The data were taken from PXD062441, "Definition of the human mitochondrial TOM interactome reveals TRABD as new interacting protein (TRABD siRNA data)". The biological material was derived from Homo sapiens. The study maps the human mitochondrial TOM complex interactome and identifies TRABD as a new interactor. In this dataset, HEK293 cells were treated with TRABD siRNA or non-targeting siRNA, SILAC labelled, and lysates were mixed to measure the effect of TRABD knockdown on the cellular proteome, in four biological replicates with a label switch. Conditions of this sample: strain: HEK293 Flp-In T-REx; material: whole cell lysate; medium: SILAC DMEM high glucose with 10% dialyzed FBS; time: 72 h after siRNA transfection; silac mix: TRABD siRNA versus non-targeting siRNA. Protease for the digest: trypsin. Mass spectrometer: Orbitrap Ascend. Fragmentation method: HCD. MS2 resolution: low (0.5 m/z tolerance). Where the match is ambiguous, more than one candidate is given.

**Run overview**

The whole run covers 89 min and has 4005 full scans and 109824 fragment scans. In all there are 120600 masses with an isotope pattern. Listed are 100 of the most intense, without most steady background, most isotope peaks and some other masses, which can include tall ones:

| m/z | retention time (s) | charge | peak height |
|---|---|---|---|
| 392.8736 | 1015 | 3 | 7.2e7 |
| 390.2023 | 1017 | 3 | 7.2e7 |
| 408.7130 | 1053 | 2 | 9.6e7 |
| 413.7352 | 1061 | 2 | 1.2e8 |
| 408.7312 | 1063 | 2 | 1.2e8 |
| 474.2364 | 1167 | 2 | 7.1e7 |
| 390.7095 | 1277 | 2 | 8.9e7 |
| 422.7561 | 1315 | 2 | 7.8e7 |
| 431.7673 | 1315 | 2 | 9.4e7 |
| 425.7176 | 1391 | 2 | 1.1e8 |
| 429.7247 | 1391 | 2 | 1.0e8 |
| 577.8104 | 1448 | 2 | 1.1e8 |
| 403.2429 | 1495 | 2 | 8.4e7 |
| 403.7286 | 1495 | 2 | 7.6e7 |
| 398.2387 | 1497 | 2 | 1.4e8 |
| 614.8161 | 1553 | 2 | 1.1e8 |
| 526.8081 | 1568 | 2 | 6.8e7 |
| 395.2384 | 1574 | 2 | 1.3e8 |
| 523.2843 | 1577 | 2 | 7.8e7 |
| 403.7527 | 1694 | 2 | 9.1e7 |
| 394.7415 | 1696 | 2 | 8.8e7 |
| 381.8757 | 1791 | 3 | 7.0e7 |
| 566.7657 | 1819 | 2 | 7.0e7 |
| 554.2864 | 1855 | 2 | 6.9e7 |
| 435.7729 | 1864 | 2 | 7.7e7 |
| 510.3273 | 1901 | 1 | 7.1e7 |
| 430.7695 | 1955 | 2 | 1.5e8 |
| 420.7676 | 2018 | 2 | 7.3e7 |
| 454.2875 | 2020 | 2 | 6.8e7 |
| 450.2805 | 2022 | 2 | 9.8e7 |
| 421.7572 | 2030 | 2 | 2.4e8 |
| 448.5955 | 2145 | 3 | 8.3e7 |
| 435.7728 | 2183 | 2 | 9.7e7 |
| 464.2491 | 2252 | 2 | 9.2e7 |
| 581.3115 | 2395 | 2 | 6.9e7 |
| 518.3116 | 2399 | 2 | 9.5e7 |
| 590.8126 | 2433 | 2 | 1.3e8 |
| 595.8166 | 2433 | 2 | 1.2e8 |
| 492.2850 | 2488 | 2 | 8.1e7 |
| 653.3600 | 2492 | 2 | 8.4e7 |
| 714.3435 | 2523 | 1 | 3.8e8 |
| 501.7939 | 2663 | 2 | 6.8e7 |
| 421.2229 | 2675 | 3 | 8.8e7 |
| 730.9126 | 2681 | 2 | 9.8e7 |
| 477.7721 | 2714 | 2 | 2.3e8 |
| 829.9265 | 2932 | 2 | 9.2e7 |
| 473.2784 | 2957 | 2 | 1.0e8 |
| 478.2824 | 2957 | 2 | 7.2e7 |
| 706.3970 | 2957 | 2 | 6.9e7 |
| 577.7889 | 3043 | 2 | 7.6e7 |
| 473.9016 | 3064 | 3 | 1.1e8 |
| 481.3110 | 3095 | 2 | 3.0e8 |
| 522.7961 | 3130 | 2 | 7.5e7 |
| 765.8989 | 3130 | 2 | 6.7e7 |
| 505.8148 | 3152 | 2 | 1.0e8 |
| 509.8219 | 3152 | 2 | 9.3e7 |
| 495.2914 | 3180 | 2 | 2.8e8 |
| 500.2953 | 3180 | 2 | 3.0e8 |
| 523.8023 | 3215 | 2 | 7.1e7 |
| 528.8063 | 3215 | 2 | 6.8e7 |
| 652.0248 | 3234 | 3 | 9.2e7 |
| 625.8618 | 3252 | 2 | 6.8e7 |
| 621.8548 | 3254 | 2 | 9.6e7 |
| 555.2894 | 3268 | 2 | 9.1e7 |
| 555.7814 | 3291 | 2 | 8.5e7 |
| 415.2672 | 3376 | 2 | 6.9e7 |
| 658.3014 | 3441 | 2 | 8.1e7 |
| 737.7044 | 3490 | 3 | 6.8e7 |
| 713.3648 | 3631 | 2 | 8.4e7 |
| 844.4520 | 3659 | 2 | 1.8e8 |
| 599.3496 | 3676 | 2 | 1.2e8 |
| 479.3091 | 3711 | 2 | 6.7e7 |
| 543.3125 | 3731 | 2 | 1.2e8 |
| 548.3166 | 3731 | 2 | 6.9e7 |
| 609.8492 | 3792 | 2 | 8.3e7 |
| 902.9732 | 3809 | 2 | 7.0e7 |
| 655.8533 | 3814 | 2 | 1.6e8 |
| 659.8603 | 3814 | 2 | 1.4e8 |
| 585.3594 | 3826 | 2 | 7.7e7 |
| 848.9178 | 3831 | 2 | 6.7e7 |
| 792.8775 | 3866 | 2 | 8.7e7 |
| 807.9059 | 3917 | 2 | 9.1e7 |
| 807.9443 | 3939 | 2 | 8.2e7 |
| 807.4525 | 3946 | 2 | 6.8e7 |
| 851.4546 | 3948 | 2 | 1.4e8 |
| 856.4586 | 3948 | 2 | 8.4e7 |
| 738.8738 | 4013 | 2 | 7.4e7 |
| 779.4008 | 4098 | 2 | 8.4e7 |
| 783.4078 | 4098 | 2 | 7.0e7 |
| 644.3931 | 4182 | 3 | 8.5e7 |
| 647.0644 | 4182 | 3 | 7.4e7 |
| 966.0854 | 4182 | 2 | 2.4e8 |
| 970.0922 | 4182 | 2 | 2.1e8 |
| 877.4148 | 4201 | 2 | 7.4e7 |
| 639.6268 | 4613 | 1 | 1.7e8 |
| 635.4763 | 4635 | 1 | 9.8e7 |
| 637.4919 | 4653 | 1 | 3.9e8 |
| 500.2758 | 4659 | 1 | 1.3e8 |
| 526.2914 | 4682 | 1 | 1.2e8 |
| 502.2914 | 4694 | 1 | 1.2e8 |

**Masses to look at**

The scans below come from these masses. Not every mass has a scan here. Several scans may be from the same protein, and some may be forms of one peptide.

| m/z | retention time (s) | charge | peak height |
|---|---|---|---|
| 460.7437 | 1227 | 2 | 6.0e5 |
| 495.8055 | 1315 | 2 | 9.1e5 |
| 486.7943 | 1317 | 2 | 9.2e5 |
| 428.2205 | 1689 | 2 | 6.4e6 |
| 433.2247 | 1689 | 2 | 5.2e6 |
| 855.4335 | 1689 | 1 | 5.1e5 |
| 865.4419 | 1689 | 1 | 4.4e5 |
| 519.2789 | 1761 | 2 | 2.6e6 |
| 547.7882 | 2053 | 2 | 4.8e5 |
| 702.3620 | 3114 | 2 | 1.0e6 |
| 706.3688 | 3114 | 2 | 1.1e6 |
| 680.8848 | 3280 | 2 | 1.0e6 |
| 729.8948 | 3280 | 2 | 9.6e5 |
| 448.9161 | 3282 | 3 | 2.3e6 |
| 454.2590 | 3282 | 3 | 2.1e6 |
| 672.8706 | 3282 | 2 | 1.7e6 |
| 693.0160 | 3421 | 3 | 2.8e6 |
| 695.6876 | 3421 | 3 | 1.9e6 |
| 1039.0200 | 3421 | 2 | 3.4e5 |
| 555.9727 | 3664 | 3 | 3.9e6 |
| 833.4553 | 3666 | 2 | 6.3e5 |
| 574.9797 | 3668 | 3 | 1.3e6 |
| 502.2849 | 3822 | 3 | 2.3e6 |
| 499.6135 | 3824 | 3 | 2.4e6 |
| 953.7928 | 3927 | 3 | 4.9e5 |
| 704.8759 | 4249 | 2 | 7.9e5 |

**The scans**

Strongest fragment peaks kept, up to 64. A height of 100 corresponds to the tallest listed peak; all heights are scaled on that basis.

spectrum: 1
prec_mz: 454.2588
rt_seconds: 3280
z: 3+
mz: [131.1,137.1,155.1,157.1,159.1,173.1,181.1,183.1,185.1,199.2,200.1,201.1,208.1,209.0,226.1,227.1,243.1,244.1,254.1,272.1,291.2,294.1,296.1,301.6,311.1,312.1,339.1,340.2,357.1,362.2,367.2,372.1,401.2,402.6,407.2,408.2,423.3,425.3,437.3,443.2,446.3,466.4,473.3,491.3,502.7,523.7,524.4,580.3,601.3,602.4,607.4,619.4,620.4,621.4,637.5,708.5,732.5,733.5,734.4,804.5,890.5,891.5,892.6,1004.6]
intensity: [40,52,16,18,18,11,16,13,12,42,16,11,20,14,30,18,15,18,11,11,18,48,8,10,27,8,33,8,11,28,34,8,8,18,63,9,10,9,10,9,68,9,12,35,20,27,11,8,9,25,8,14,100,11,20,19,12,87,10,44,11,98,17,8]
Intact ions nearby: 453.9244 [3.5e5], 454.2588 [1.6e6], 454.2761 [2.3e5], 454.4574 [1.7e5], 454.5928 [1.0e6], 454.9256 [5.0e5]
Assigned peaks: y1-18 (137.1), y1 (155.1), b2-18 (226.1), b2 (244.1), y2 (291.2), b3-18 (339.1), b3 (357.1), y3 (362.2), y6(2+) (367.2), y8(2+) (446.3), y4-18 (473.3), y4 (491.3), y9(2+) (502.7), y5-18 (602.4), y5 (620.4), y5+i (621.4), y6 (733.5), y6+i (734.4), y7 (804.5), y8 (891.5), y8+i (892.6), y9 (1004.6)
First choice: ENLISALEEAK[Label:13C(6)15N(2)]K[Label:13C(6)15N(2)]
Est. probability: 99%
Alternatives: nothing close
From: Trifunctional purine biosynthetic protein adenosine-3 (GART, P22102)

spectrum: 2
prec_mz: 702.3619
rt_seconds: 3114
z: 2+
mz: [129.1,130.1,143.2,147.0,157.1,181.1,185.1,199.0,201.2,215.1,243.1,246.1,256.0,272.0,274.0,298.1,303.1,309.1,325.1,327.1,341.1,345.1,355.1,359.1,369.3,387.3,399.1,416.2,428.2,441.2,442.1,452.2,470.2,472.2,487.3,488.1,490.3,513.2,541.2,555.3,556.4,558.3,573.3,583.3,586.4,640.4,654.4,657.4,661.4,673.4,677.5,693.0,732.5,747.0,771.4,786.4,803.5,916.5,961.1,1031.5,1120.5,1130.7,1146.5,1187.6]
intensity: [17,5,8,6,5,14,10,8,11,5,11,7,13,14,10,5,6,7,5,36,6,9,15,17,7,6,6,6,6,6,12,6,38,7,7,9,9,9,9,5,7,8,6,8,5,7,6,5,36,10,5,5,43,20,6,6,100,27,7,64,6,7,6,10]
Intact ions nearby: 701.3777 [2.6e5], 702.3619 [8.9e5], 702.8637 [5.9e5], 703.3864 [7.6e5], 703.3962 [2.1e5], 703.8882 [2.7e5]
Assigned peaks: y1-18 (129.1), y1 (147.0), b2-18 (199.0), b3-18 (256.0), b3 (274.0), a4 (345.1), b4-18 (355.1), y3 (359.1), b5-18 (470.2), y4-18 (472.2), b5 (488.1), y4 (490.3), a6 (573.3), b6-18 (583.3), y5-18 (586.4), b7-18 (654.4), y6 (661.4), y7 (732.5), y8-17 (786.4), y8 (803.5), y9 (916.5), y10 (1031.5), y11 (1130.7), y12 (1187.6)
First choice: ESGVDIAAGNMLVK
Est. probability: 99%
Alternatives: nothing close
From: Trifunctional purine biosynthetic protein adenosine-3 (GART, P22102)

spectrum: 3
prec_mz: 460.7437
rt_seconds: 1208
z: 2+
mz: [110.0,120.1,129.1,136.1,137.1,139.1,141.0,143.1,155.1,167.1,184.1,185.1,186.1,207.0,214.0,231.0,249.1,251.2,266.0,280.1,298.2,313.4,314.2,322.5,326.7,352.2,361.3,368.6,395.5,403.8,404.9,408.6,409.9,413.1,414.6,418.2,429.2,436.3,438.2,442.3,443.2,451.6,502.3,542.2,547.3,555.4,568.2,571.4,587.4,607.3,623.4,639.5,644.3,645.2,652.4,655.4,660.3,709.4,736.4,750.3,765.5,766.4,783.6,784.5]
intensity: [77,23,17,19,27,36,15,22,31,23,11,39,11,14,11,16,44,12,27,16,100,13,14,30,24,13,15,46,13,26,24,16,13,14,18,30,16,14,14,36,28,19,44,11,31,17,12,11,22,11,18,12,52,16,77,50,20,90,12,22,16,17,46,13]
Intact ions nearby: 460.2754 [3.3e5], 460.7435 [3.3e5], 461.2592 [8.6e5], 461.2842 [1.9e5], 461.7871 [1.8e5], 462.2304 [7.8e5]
Assigned peaks: y1-18 (167.1), y1 (185.1), b2-17 (249.1), b2 (266.0), y2-18 (280.1), y2 (298.2), b3-18 (361.3), y3 (413.1), parent-18(2+) (451.6), y4 (542.2), b5 (623.4), y5 (655.4), b6 (736.4), y6 (783.6), y6+i (784.5)
First choice: HQLEDLR[Label:13C(6)15N(4)]
Est. probability: 99%
Alternatives: nothing close
From: RNA-binding protein 12B (RBM12B, Q8IXT5)

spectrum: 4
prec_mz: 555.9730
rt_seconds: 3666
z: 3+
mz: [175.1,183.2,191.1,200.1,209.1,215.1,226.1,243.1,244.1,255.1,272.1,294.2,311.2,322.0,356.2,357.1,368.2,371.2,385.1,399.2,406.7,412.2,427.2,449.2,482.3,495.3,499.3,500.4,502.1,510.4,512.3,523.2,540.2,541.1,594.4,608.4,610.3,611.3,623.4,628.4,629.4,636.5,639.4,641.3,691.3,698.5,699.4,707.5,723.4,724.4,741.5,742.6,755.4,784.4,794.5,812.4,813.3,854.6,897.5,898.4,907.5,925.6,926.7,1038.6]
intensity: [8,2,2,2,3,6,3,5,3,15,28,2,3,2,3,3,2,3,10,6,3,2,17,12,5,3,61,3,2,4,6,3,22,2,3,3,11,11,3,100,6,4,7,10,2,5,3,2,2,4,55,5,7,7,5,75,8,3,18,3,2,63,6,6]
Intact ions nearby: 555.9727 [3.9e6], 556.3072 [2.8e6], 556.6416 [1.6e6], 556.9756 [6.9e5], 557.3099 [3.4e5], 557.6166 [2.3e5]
Assigned peaks: y1 (175.1), a2 (191.1), y2-17 (255.1), y2 (272.1), y3-17 (368.2), y3 (385.1), b4 (427.2), y4-17 (482.3), y4 (499.3), y4+i (500.4), b5 (540.2), b5+i (541.1), y5-18 (610.3), y5-17 or y12-18(2+) (611.3), b6-18 (623.4), y5 (628.4), y5+i (629.4), b6 or b13(2+) (641.3), y6-18 (723.4), y6 (741.5), y6+i (742.6), b8 (755.4), b9 (812.4), b9+i (813.3), y7 (854.6), a10 (897.5), b10-18 (907.5), b10 (925.6), b10+i (926.7), b11 (1038.6)
First choice: AFAHITGGGLLENIPR
Est. probability: 99%
Alternatives: nothing close
From: Trifunctional purine biosynthetic protein adenosine-3 (GART, P22102)

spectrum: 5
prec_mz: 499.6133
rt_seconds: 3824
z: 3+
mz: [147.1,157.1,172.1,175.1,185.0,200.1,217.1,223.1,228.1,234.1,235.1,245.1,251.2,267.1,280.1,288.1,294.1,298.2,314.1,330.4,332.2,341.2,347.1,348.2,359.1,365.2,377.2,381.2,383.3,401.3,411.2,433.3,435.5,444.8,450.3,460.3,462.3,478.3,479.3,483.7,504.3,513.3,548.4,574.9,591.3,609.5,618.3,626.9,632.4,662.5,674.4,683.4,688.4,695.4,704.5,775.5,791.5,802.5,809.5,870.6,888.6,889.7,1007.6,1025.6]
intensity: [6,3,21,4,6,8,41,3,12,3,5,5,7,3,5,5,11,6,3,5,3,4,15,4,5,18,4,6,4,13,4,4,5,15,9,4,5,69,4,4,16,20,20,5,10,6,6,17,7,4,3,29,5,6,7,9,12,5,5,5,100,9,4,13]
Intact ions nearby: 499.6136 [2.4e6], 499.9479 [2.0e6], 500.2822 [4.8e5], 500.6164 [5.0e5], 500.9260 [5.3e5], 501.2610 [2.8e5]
Assigned peaks: y1 (147.1), a2 (217.1), b2 (245.1), y2 (294.1), b3-18 (341.2), b3 (359.1), y3 (381.2), y8(2+) or b8-18(2+) (444.8), y4-18 (460.3), y4 (478.3), y4+i (479.3), y9-18(2+) (504.3), y9(2+) (513.3), y5 (591.3), y11(2+) (626.9), y12(2+) (683.4), b6-18 (688.4), y6 (704.5), b7-18 (775.5), y7 (791.5), y8 (888.6), y8+i (889.7), y9-18 (1007.6), y9 (1025.6)
First choice: MLNIHPSLLPSFK
Est. probability: 99%
Alternatives: nothing close
From: Trifunctional purine biosynthetic protein adenosine-3 (GART, P22102)

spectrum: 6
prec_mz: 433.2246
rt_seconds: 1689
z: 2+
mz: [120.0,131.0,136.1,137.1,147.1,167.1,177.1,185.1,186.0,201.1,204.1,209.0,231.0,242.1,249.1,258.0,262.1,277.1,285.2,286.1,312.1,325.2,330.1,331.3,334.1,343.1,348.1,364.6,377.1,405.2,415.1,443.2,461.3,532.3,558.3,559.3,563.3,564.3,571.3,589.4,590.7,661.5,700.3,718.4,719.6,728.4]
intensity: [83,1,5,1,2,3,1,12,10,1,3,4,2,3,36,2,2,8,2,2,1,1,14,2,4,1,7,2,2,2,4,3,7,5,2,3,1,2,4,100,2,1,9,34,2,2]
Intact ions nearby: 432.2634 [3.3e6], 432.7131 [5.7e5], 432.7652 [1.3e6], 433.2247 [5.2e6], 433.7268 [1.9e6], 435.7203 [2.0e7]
Assigned peaks: immonium Y (136.1), y1-18 (167.1), y1 (185.1), a2 (249.1), b2 (277.1), y2-18 (330.1), b3 (334.1), y2 (348.1), a4 (377.1), y3-18 (443.2), y3 (461.3), y4 (532.3), y5-18 (571.3), y5 (589.4), y6-18 (700.3), y6 (718.4), y6+i (719.6)
First choice: FEGAIYR[Label:13C(6)15N(4)]
Est. probability: 99%
Alternatives: nothing close
From: Trifunctional purine biosynthetic protein adenosine-3 (GART, P22102)

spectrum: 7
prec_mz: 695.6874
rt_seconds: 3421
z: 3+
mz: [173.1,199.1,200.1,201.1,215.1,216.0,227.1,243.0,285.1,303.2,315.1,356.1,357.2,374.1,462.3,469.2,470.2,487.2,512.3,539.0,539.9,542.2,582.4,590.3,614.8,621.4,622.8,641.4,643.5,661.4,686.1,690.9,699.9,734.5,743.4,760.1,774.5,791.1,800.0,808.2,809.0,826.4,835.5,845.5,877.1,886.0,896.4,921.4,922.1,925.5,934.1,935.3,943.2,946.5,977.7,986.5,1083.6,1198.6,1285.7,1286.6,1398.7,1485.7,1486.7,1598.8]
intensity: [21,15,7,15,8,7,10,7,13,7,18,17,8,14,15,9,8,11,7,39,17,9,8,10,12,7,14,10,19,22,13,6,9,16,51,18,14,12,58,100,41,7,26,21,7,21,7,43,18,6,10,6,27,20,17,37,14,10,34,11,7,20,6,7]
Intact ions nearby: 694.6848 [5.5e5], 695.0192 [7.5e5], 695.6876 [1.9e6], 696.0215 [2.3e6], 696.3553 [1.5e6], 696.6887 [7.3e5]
Assigned peaks: a2 (173.1), b2 (201.1), y2 or b3 (315.1), y3 (462.3), b5-18 (469.2), b5 (487.2), y9(2+) (542.2), b6-18 (582.4), y4 (590.3), y11(2+) (643.5), y5 (661.4), y12-18(2+) (690.9), y12(2+) (699.9), y13-18(2+) (734.5), y13(2+) (743.4), y6 (774.5), y14-18(2+) (791.1), y14(2+) (800.0), y15-18(2+) (826.4), y15(2+) (835.5), y7 (845.5), y16(2+) or b17(2+) (886.0), y17-18(2+) (934.1), y17(2+) (943.2), y8 (946.5), y18-18(2+) (977.7), y18(2+) (986.5), y9 (1083.6), y10 (1198.6), y11 (1285.7), y11+i (1286.6), y12 (1398.7), y13 (1485.7), y13+i (1486.7), y14 (1598.8)
First choice: ISNTAISISDHTALAQFC[Carbamidomethyl]K[Label:13C(6)15N(2)]
Est. probability: 99%
Alternatives: nothing close
From: Trifunctional purine biosynthetic protein adenosine-3 (GART, P22102)

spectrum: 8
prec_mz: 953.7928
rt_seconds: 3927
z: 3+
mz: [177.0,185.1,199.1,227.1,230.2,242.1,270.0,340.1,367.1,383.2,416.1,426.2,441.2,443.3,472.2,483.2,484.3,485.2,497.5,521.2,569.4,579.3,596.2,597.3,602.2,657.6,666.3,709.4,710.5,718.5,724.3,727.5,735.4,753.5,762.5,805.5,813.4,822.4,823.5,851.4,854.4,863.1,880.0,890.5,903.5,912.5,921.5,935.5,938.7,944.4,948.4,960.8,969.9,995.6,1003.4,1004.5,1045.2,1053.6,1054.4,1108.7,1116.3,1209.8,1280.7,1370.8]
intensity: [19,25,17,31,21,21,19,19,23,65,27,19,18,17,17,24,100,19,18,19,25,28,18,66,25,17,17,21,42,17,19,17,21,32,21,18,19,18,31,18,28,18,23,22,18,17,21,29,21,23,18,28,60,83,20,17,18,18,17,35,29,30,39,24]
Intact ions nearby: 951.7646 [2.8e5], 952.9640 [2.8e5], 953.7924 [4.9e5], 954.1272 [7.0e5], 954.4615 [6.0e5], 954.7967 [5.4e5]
Assigned peaks: y1 (185.1), y3 (383.2), b4 (416.1), y4 (484.3), y4+i (485.2), b5 (579.3), y5 (597.3), b6 (666.3), y6 (710.5), b7-18 (735.4), b7 (753.5), y7-18 (805.5), a8 (822.4), y7 (823.5), b9-18 (903.5), y17-18(2+) (912.5), y18(2+) (969.9), y9 (995.6), y20-18(2+) (1045.2), y10 (1108.7), y11 (1209.8)
First choice: SSLQYSSPAPDGC[Carbamidomethyl]GDQTLGDLLLTPTR[Label:13C(6)15N(4)]
Est. probability: 99%
Alternatives: nothing close
From: Trifunctional purine biosynthetic protein adenosine-3 (GART, P22102)

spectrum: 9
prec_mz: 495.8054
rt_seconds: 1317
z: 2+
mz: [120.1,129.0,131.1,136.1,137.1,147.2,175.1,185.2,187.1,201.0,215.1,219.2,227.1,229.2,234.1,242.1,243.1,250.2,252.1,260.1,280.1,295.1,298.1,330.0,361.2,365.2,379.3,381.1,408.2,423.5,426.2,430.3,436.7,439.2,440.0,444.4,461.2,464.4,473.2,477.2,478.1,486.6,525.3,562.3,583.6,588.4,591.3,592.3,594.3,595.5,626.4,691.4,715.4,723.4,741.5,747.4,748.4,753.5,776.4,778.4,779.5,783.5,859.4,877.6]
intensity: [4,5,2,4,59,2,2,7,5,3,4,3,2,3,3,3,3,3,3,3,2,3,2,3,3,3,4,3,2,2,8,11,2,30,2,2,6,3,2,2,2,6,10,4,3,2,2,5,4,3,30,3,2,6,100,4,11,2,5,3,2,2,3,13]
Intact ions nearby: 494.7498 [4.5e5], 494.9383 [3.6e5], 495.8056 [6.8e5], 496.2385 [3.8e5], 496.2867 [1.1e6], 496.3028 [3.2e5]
Assigned peaks: y1 (185.2), b2 (250.2), b3 (365.2), y3 (426.2), y7-18(2+) (430.3), y7(2+) (439.2), y4 (525.3), y5 (626.4), y6-18 (723.4), y6 (741.5), y7 (877.6)
First choice: IK[Label:13C(6)15N(2)]DTVLQR[Label:13C(6)15N(4)]
Est. probability: 99%
Alternatives: nothing close
From: Trifunctional purine biosynthetic protein adenosine-3 (GART, P22102)

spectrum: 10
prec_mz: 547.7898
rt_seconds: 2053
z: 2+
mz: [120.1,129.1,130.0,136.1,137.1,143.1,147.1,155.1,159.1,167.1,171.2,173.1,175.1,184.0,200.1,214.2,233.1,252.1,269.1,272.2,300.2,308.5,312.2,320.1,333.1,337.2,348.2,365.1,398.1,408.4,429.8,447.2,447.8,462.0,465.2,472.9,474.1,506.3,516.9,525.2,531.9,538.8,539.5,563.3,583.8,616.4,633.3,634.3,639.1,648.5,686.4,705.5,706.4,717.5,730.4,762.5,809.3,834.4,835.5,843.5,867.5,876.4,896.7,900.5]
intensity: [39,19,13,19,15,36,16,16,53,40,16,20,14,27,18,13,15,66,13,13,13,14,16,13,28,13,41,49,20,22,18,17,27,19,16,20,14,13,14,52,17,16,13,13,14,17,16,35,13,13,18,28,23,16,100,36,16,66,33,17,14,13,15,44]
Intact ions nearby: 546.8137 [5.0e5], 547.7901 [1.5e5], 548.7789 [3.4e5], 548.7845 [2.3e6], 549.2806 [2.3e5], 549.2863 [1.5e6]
Assigned peaks: y1-18 (129.1), y1 (147.1), immonium W (159.1), a1 (167.1), b2 (252.1), y2 (333.1), a3 (337.2), b3 (365.1), parent-18(2+) (538.8), b5 (563.3), b6-18 or y5-17 (616.4), y5 (633.3), b6 (634.3), y6 (730.4), b7 (762.5), y7 (843.5), y8 (900.5)
First choice: [Carbamidomethyl]-HGIPTAQWK
Est. probability: 80%
Alternatives: H[Carbamidomethyl]GIPTAQWK (confidence 10%)
The fragments leave the site open.
From: Trifunctional purine biosynthetic protein adenosine-3 (GART, P22102)

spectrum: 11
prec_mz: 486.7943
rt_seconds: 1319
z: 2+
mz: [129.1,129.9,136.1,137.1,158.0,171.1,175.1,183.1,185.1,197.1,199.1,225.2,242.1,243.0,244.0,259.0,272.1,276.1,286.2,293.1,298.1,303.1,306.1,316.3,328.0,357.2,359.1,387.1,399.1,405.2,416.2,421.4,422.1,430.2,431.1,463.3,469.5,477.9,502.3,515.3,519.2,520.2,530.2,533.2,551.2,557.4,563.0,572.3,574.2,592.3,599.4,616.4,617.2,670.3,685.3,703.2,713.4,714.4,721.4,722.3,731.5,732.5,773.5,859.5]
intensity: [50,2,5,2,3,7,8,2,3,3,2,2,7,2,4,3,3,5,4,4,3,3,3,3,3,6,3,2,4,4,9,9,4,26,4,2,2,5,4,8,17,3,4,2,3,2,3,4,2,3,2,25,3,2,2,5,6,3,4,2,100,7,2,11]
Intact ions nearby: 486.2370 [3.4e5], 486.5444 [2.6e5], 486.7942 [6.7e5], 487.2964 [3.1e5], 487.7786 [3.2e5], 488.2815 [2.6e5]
Assigned peaks: y1-17 (158.0), y1 (175.1), b2-17 (225.2), b2 (242.1), y2 (303.1), b3 (357.2), y3 (416.2), y7-18(2+) (421.4), y7(2+) or a4 (430.2), y4 (515.3), b5 (557.4), y5 (616.4), y5+i (617.2), b6 (670.3), y6-18 (713.4), y6 (731.5), y6+i (732.5), y7 (859.5)
First choice: IKDTVLQR
Est. probability: 99%
Alternatives: nothing close
From: Trifunctional purine biosynthetic protein adenosine-3 (GART, P22102)

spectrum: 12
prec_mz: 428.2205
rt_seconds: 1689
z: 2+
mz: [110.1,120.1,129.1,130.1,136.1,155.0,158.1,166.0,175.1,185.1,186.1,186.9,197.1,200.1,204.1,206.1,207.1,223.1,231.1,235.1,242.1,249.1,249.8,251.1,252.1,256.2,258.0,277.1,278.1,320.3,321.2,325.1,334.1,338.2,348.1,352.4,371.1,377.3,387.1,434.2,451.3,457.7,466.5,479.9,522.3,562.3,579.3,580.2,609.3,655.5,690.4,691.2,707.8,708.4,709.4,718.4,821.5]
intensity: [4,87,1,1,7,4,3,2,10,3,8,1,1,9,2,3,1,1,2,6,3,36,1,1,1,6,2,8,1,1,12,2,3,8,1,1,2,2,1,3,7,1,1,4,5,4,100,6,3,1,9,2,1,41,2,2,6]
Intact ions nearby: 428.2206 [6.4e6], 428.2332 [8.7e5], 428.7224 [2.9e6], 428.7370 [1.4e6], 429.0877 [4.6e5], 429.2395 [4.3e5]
Against scan 6, the neutral mass is about 10.01 Da lighter. Recurring here: scan 6's b2 and b3. Moved by the same mass: that scan's y1 to 175.1, y2 to 338.2, y3 to 451.3, y4 to 522.3, y5 to 579.3.
Assigned peaks: immonium Y (136.1), y1-17 (158.1), y1 (175.1), a2 (249.1), b2 (277.1), y2-17 (321.2), b3 (334.1), y2 (338.2), y3-17 (434.2), y3 (451.3), y4 (522.3), y5-17 (562.3), y5 (579.3), y5+i (580.2), y6-18 (690.4), y6-18+i (691.2), y6 (708.4), y6+i (709.4)
First choice: FEGAIYR
Est. probability: 99%
Alternatives: nothing close
From: Trifunctional purine biosynthetic protein adenosine-3 (GART, P22102)

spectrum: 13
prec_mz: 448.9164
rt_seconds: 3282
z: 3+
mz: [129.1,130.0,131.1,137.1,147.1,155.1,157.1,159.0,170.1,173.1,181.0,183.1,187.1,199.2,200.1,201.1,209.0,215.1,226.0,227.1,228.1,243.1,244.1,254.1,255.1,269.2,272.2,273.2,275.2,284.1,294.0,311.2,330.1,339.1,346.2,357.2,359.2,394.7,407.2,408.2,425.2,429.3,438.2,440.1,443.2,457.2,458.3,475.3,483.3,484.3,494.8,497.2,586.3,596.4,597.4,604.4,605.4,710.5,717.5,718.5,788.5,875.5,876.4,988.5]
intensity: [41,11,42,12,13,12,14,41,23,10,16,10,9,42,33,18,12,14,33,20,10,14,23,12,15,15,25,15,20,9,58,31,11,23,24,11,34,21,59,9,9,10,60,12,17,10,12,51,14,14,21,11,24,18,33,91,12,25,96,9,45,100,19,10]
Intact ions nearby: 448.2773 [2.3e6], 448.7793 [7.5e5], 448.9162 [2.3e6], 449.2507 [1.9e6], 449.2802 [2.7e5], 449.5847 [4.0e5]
Relative to scan 1, the neutral mass is about 16.03 Da lighter. Recurring here: that scan's b2 and b3. Shifted by that mass: scan 1's y2 to 275.2, y3 to 346.2, y4 to 475.3, y5 to 604.4, y6 to 717.5.
Assigned peaks: y1-18 (129.1), y1 (147.1), b2 (244.1), y2 (275.2), b3-18 (339.1), y3 (346.2), b3 (357.2), y6(2+) (359.2), y7(2+) (394.7), y8(2+) (438.2), parent-18(3+) (443.2), y4-17 (458.3), y4 (475.3), y9(2+) (494.8), y5 (604.4), y5+i (605.4), y6 (717.5), y6+i (718.5), y7 (788.5), y8 (875.5), y8+i (876.4), y9 (988.5)
First choice: ENLISALEEAKK
Est. probability: 99%
Alternatives: nothing close
From: Trifunctional purine biosynthetic protein adenosine-3 (GART, P22102)

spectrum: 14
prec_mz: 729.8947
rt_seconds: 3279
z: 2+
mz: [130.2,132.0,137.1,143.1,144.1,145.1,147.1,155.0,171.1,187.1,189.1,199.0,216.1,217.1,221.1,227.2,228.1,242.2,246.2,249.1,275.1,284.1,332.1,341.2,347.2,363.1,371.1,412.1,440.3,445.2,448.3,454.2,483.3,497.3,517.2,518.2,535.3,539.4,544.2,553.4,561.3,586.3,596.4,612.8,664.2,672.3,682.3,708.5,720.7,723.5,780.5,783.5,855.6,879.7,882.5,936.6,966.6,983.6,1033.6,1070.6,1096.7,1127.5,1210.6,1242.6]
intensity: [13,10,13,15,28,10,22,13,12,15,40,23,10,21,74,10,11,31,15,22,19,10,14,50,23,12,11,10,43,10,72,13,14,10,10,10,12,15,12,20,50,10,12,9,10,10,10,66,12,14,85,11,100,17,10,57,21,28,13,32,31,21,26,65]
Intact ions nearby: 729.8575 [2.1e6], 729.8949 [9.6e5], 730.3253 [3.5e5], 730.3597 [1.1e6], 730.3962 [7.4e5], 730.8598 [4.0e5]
Assigned peaks: y1-18 (137.1), y1 (155.0), a2 (221.1), y2 (242.2), b2 (249.1), y3 (341.2), b3 (363.1), y4 (440.3), y5 (553.4), y7 (723.5), y8 (780.5), y9 (879.7), y10 (936.6), y11 (1096.7), y12 (1210.6)
First choice: TFNC[Carbamidomethyl]GVGAVLVVSK[Label:13C(6)15N(2)]
Est. probability: 99%
Alternatives: nothing close
From: Trifunctional purine biosynthetic protein adenosine-3 (GART, P22102)

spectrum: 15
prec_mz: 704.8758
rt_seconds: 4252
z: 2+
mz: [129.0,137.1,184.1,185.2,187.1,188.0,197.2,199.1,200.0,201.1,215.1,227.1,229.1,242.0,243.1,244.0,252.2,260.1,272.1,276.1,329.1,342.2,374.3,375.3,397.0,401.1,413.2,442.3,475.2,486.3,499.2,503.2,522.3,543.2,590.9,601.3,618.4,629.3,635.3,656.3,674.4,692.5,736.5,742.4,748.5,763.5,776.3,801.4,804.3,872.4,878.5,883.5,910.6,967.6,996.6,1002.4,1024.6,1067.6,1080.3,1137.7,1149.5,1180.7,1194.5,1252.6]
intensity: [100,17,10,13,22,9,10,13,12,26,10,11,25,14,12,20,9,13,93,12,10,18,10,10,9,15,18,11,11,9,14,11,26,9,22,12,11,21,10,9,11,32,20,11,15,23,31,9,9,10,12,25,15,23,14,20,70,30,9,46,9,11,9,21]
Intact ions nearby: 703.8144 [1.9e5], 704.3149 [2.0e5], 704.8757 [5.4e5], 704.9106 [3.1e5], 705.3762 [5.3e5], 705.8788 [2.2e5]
Assigned peaks: a1 or y1-18 (129.0), y2 (260.1), b2 (272.1), y3 (375.3), b4 (442.3), b5 (499.2), y4 (522.3), y5-17 or a6 (618.4), y5 (635.3), y6 (692.5), y7 (763.5), y8 (910.6), y9 (967.6), y10 (1024.6), y11 (1137.7), y12 (1252.6)
First choice: [Carbamidomethyl]-VDLGGFAGLFDLK
Est. probability: 75%
Alternatives: anything else (confidence 25%)
From: Trifunctional purine biosynthetic protein adenosine-3 (GART, P22102), if the peptide is right

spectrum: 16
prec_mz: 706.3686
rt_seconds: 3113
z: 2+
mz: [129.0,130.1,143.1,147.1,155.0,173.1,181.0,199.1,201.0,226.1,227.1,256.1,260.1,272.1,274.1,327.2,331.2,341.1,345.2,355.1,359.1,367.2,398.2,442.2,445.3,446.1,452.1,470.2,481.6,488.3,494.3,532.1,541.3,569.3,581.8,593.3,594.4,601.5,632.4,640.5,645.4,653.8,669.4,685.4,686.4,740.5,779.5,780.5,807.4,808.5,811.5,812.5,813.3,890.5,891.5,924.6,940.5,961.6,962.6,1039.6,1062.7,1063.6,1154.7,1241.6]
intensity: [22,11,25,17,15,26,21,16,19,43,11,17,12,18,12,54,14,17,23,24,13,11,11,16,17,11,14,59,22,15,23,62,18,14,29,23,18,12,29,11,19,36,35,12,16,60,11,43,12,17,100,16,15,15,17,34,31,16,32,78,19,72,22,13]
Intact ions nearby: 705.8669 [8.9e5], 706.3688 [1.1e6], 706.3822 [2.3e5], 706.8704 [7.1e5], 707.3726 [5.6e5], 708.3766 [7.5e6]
Against scan 2, this peptide measures about 8.01 Da heavier. The peaks in common include that scan's b3 and b5. Moved by the same mass: scan 2's y1 to 155.0, y3 to 367.2, y6 to 669.4, y7 to 740.5, y8 to 811.5.
Assigned peaks: y1 (155.0), b2-18 (199.1), b3-18 (256.1), b3 (274.1), a4 (345.2), b4-18 (355.1), y3 (367.2), b5-18 (470.2), b5 (488.3), y6 (669.4), y7 (740.5), y8 (811.5), y8+i (812.5), y9 (924.6), y10 (1039.6)
First choice: ESGVDIAAGNMLVK[Label:13C(6)15N(2)]
Est. probability: 99%
Alternatives: nothing close
From: Trifunctional purine biosynthetic protein adenosine-3 (GART, P22102)

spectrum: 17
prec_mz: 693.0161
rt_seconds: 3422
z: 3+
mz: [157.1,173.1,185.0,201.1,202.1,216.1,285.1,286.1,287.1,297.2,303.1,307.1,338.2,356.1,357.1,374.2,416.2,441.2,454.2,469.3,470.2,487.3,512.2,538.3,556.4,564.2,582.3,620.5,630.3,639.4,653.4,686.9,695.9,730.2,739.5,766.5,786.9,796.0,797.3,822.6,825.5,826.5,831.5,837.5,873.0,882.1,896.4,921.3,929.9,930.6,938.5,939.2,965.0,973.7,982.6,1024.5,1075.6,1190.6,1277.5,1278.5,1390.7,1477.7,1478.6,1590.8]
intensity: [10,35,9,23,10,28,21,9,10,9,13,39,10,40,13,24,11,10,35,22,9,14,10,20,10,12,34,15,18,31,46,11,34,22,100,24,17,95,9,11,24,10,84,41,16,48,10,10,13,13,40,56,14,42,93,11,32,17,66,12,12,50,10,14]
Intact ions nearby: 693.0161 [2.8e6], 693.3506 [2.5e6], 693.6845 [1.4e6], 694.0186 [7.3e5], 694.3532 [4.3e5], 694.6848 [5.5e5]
Compared with scan 7, the neutral mass is about 8.01 Da lighter. Shared peaks include scan 7's b2 and b5. Shifted by that mass: scan 7's y3 to 454.2, y4 to 582.3, y5 to 653.4, y6 to 766.5, y7 to 837.5.
Assigned peaks: a2 (173.1), b2 (201.1), b3-18 (297.2), y2 (307.1), b4 (416.2), y3 (454.2), b5-18 (469.3), b5 (487.3), y9(2+) (538.3), y4-18 (564.2), y4 (582.3), y11-18(2+) (630.3), y11(2+) (639.4), y5 (653.4), y12(2+) (695.9), y13(2+) (739.5), y6 (766.5), y14-18(2+) (786.9), y14(2+) (796.0), y15-18(2+) (822.6), y15(2+) (831.5), y7 (837.5), y16-18(2+) (873.0), y16(2+) (882.1), y8 (938.5), y17(2+) (939.2), y18(2+) (982.6), y9 (1075.6), y10 (1190.6), y11 (1277.5), y11+i (1278.5), y12 (1390.7), y13 (1477.7), y13+i (1478.6), y14 (1590.8)
First choice: ISNTAISISDHTALAQFC[Carbamidomethyl]K
Est. probability: 99%
Alternatives: nothing close
From: Trifunctional purine biosynthetic protein adenosine-3 (GART, P22102)

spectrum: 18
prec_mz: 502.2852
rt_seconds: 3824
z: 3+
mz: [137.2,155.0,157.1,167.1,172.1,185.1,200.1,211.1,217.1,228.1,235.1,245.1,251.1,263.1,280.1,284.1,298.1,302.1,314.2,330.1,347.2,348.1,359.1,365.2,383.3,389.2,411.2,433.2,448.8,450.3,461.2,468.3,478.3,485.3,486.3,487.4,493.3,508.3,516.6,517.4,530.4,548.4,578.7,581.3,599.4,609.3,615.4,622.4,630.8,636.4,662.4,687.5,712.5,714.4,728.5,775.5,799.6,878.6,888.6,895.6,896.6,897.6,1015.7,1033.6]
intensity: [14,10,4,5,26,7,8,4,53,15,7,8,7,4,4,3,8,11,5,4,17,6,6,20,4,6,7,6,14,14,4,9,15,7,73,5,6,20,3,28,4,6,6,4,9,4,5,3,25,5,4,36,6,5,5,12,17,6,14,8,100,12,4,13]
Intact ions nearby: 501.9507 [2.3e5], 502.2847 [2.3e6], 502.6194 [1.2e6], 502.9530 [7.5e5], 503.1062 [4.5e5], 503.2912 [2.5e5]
Relative to scan 5, the neutral mass is about 8.02 Da heavier. Shared peaks include that scan's b2 and b3. Shifted by that mass: scan 5's y1 to 155.0, y2 to 302.1, y3 to 389.2, y4 to 486.3, y5 to 599.4.
Assigned peaks: y1-18 (137.2), y1 (155.0), a2 (217.1), b2 (245.1), y2 (302.1), b3 (359.1), y3 (389.2), y8(2+) (448.8), y4-18 (468.3), y4 (486.3), y4+i (487.4), y9-18(2+) (508.3), y9(2+) (517.4), y5 (599.4), b5 (609.3), y11(2+) (630.8), y12(2+) (687.5), y6 (712.5), b7-18 (775.5), y7 (799.6), b8-18 (888.6), y8 (896.6), y8+i (897.6), y9 (1033.6)
First choice: MLNIHPSLLPSFK[Label:13C(6)15N(2)]
Est. probability: 99%
Alternatives: nothing close
From: Trifunctional purine biosynthetic protein adenosine-3 (GART, P22102)

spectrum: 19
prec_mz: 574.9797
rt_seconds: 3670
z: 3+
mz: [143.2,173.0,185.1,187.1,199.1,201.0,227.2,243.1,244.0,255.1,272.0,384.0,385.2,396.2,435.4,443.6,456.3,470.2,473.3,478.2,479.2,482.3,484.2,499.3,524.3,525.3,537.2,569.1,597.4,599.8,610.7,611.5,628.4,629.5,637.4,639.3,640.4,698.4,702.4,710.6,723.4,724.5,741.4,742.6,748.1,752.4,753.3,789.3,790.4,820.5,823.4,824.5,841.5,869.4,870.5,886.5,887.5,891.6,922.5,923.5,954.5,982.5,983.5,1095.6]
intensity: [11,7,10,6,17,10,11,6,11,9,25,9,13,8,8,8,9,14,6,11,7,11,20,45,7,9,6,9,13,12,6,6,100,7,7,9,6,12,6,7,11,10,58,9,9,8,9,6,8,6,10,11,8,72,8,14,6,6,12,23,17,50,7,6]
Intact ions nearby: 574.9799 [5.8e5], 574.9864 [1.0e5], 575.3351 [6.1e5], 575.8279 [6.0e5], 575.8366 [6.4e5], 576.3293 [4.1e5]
Assigned peaks: y2-17 (255.1), y2 or b3-18 (272.0), y3 (385.2), b9(2+) (435.4), y8(2+) or a4 (456.3), y4-17 (482.3), b4 (484.2), y4 (499.3), parent-18(3+) (569.1), b5 (597.4), y5 (628.4), y5+i (629.5), b6 (698.4), y6-18 (723.4), y6 (741.4), y6+i (742.6), y14(2+) (753.3), b9 (869.4), b9+i (870.5), b10 (982.5), b10+i (983.5), b11 (1095.6)
First choice: AFAH[Carbamidomethyl]ITGGGLLENIPR
Est. probability: 35%
Alternatives: [Carbamidomethyl]-AFAHITGGGLLENIPR (confidence 30%); anything else (confidence 35%)
The fragments leave the site open.
From: Trifunctional purine biosynthetic protein adenosine-3 (GART, P22102), if the peptide is right

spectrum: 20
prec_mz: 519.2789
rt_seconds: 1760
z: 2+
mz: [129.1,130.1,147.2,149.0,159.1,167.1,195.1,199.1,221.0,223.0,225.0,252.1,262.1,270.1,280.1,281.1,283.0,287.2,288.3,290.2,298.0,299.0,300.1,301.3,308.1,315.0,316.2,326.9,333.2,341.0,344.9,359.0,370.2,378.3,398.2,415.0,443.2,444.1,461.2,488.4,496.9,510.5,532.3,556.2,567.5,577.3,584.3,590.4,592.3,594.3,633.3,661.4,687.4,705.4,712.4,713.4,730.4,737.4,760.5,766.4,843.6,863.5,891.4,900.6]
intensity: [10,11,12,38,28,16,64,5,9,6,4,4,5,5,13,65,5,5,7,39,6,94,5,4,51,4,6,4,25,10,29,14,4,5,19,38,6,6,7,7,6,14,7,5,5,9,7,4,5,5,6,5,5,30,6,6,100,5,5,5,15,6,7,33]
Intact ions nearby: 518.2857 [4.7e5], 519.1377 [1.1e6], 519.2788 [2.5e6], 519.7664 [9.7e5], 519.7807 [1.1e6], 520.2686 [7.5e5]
Assigned peaks: y1-18 (129.1), y1-17 (130.1), y1 (147.2), immonium W (159.1), a2 (167.1), b2 (195.1), a3 (280.1), b3-18 (290.2), b3 (308.1), y2-17 (316.2), y2 (333.2), y3 (461.2), b5-18 (488.4), parent-18(2+) (510.5), y4 (532.3), b6 (577.3), y5 (633.3), b7-18 (687.4), b7 (705.4), y6-18 (712.4), y6 (730.4), y7 (843.6), b8 (891.4), y8 (900.6)
First choice: HGIPTAQWK
Est. probability: 99%
Alternatives: nothing close
From: Trifunctional purine biosynthetic protein adenosine-3 (GART, P22102)

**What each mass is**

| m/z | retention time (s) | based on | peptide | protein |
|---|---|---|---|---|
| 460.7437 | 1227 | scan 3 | HQLEDLR[Label:13C(6)15N(4)] | RBM12B |
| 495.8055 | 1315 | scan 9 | IK[Label:13C(6)15N(2)]DTVLQR[Label:13C(6)15N(4)] | GART |
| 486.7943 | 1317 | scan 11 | IKDTVLQR | GART |
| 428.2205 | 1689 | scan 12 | FEGAIYR | GART |
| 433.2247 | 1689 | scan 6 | FEGAIYR[Label:13C(6)15N(4)] | GART |
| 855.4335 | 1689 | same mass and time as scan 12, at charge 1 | FEGAIYR | GART |
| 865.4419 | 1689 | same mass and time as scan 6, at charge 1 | FEGAIYR[Label:13C(6)15N(4)] | GART |
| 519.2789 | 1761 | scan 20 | HGIPTAQWK | GART |
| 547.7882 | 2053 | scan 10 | [Carbamidomethyl]-HGIPTAQWK (site uncertain) | GART |
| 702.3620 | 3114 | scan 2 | ESGVDIAAGNMLVK | GART |
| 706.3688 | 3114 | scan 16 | ESGVDIAAGNMLVK[Label:13C(6)15N(2)] | GART |
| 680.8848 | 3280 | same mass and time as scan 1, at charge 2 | ENLISALEEAK[Label:13C(6)15N(2)]K[Label:13C(6)15N(2)] | GART |
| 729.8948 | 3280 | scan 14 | TFNC[Carbamidomethyl]GVGAVLVVSK[Label:13C(6)15N(2)] | GART |
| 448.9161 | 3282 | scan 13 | ENLISALEEAKK | GART |
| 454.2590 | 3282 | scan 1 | ENLISALEEAK[Label:13C(6)15N(2)]K[Label:13C(6)15N(2)] | GART |
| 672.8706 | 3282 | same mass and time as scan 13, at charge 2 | ENLISALEEAKK | GART |
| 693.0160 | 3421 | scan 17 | ISNTAISISDHTALAQFC[Carbamidomethyl]K | GART |
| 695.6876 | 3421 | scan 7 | ISNTAISISDHTALAQFC[Carbamidomethyl]K[Label:13C(6)15N(2)] | GART |
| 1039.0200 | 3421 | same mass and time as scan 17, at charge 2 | ISNTAISISDHTALAQFC[Carbamidomethyl]K | GART |
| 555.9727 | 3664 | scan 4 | AFAHITGGGLLENIPR | GART |
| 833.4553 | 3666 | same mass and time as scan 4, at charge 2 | AFAHITGGGLLENIPR | GART |
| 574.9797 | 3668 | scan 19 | AFAH[Carbamidomethyl]ITGGGLLENIPR (only a guess) | GART, if the peptide is right |
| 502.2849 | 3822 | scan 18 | MLNIHPSLLPSFK[Label:13C(6)15N(2)] | GART |
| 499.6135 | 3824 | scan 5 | MLNIHPSLLPSFK | GART |
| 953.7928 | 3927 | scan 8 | SSLQYSSPAPDGC[Carbamidomethyl]GDQTLGDLLLTPTR[Label:13C(6)15N(4)] | GART |
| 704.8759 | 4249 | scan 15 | [Carbamidomethyl]-VDLGGFAGLFDLK (uncertain) | GART, if the peptide is right |

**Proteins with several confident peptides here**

- Scans 1, 2, 4, 5, 6, 7, 8, 9, 10, 11, 12, 13, 14, 16, 17, 18 and 20: 10 peptides of Trifunctional purine biosynthetic protein adenosine-3 (GART, P22102). These scans cover residues 45-63, 117-125, 250-257, 394-405, 412-418, 439-452, 634-660, 677-692, 730-743 and 911-923 of its 1010 residues. Scans 15 and 19 may belong here too.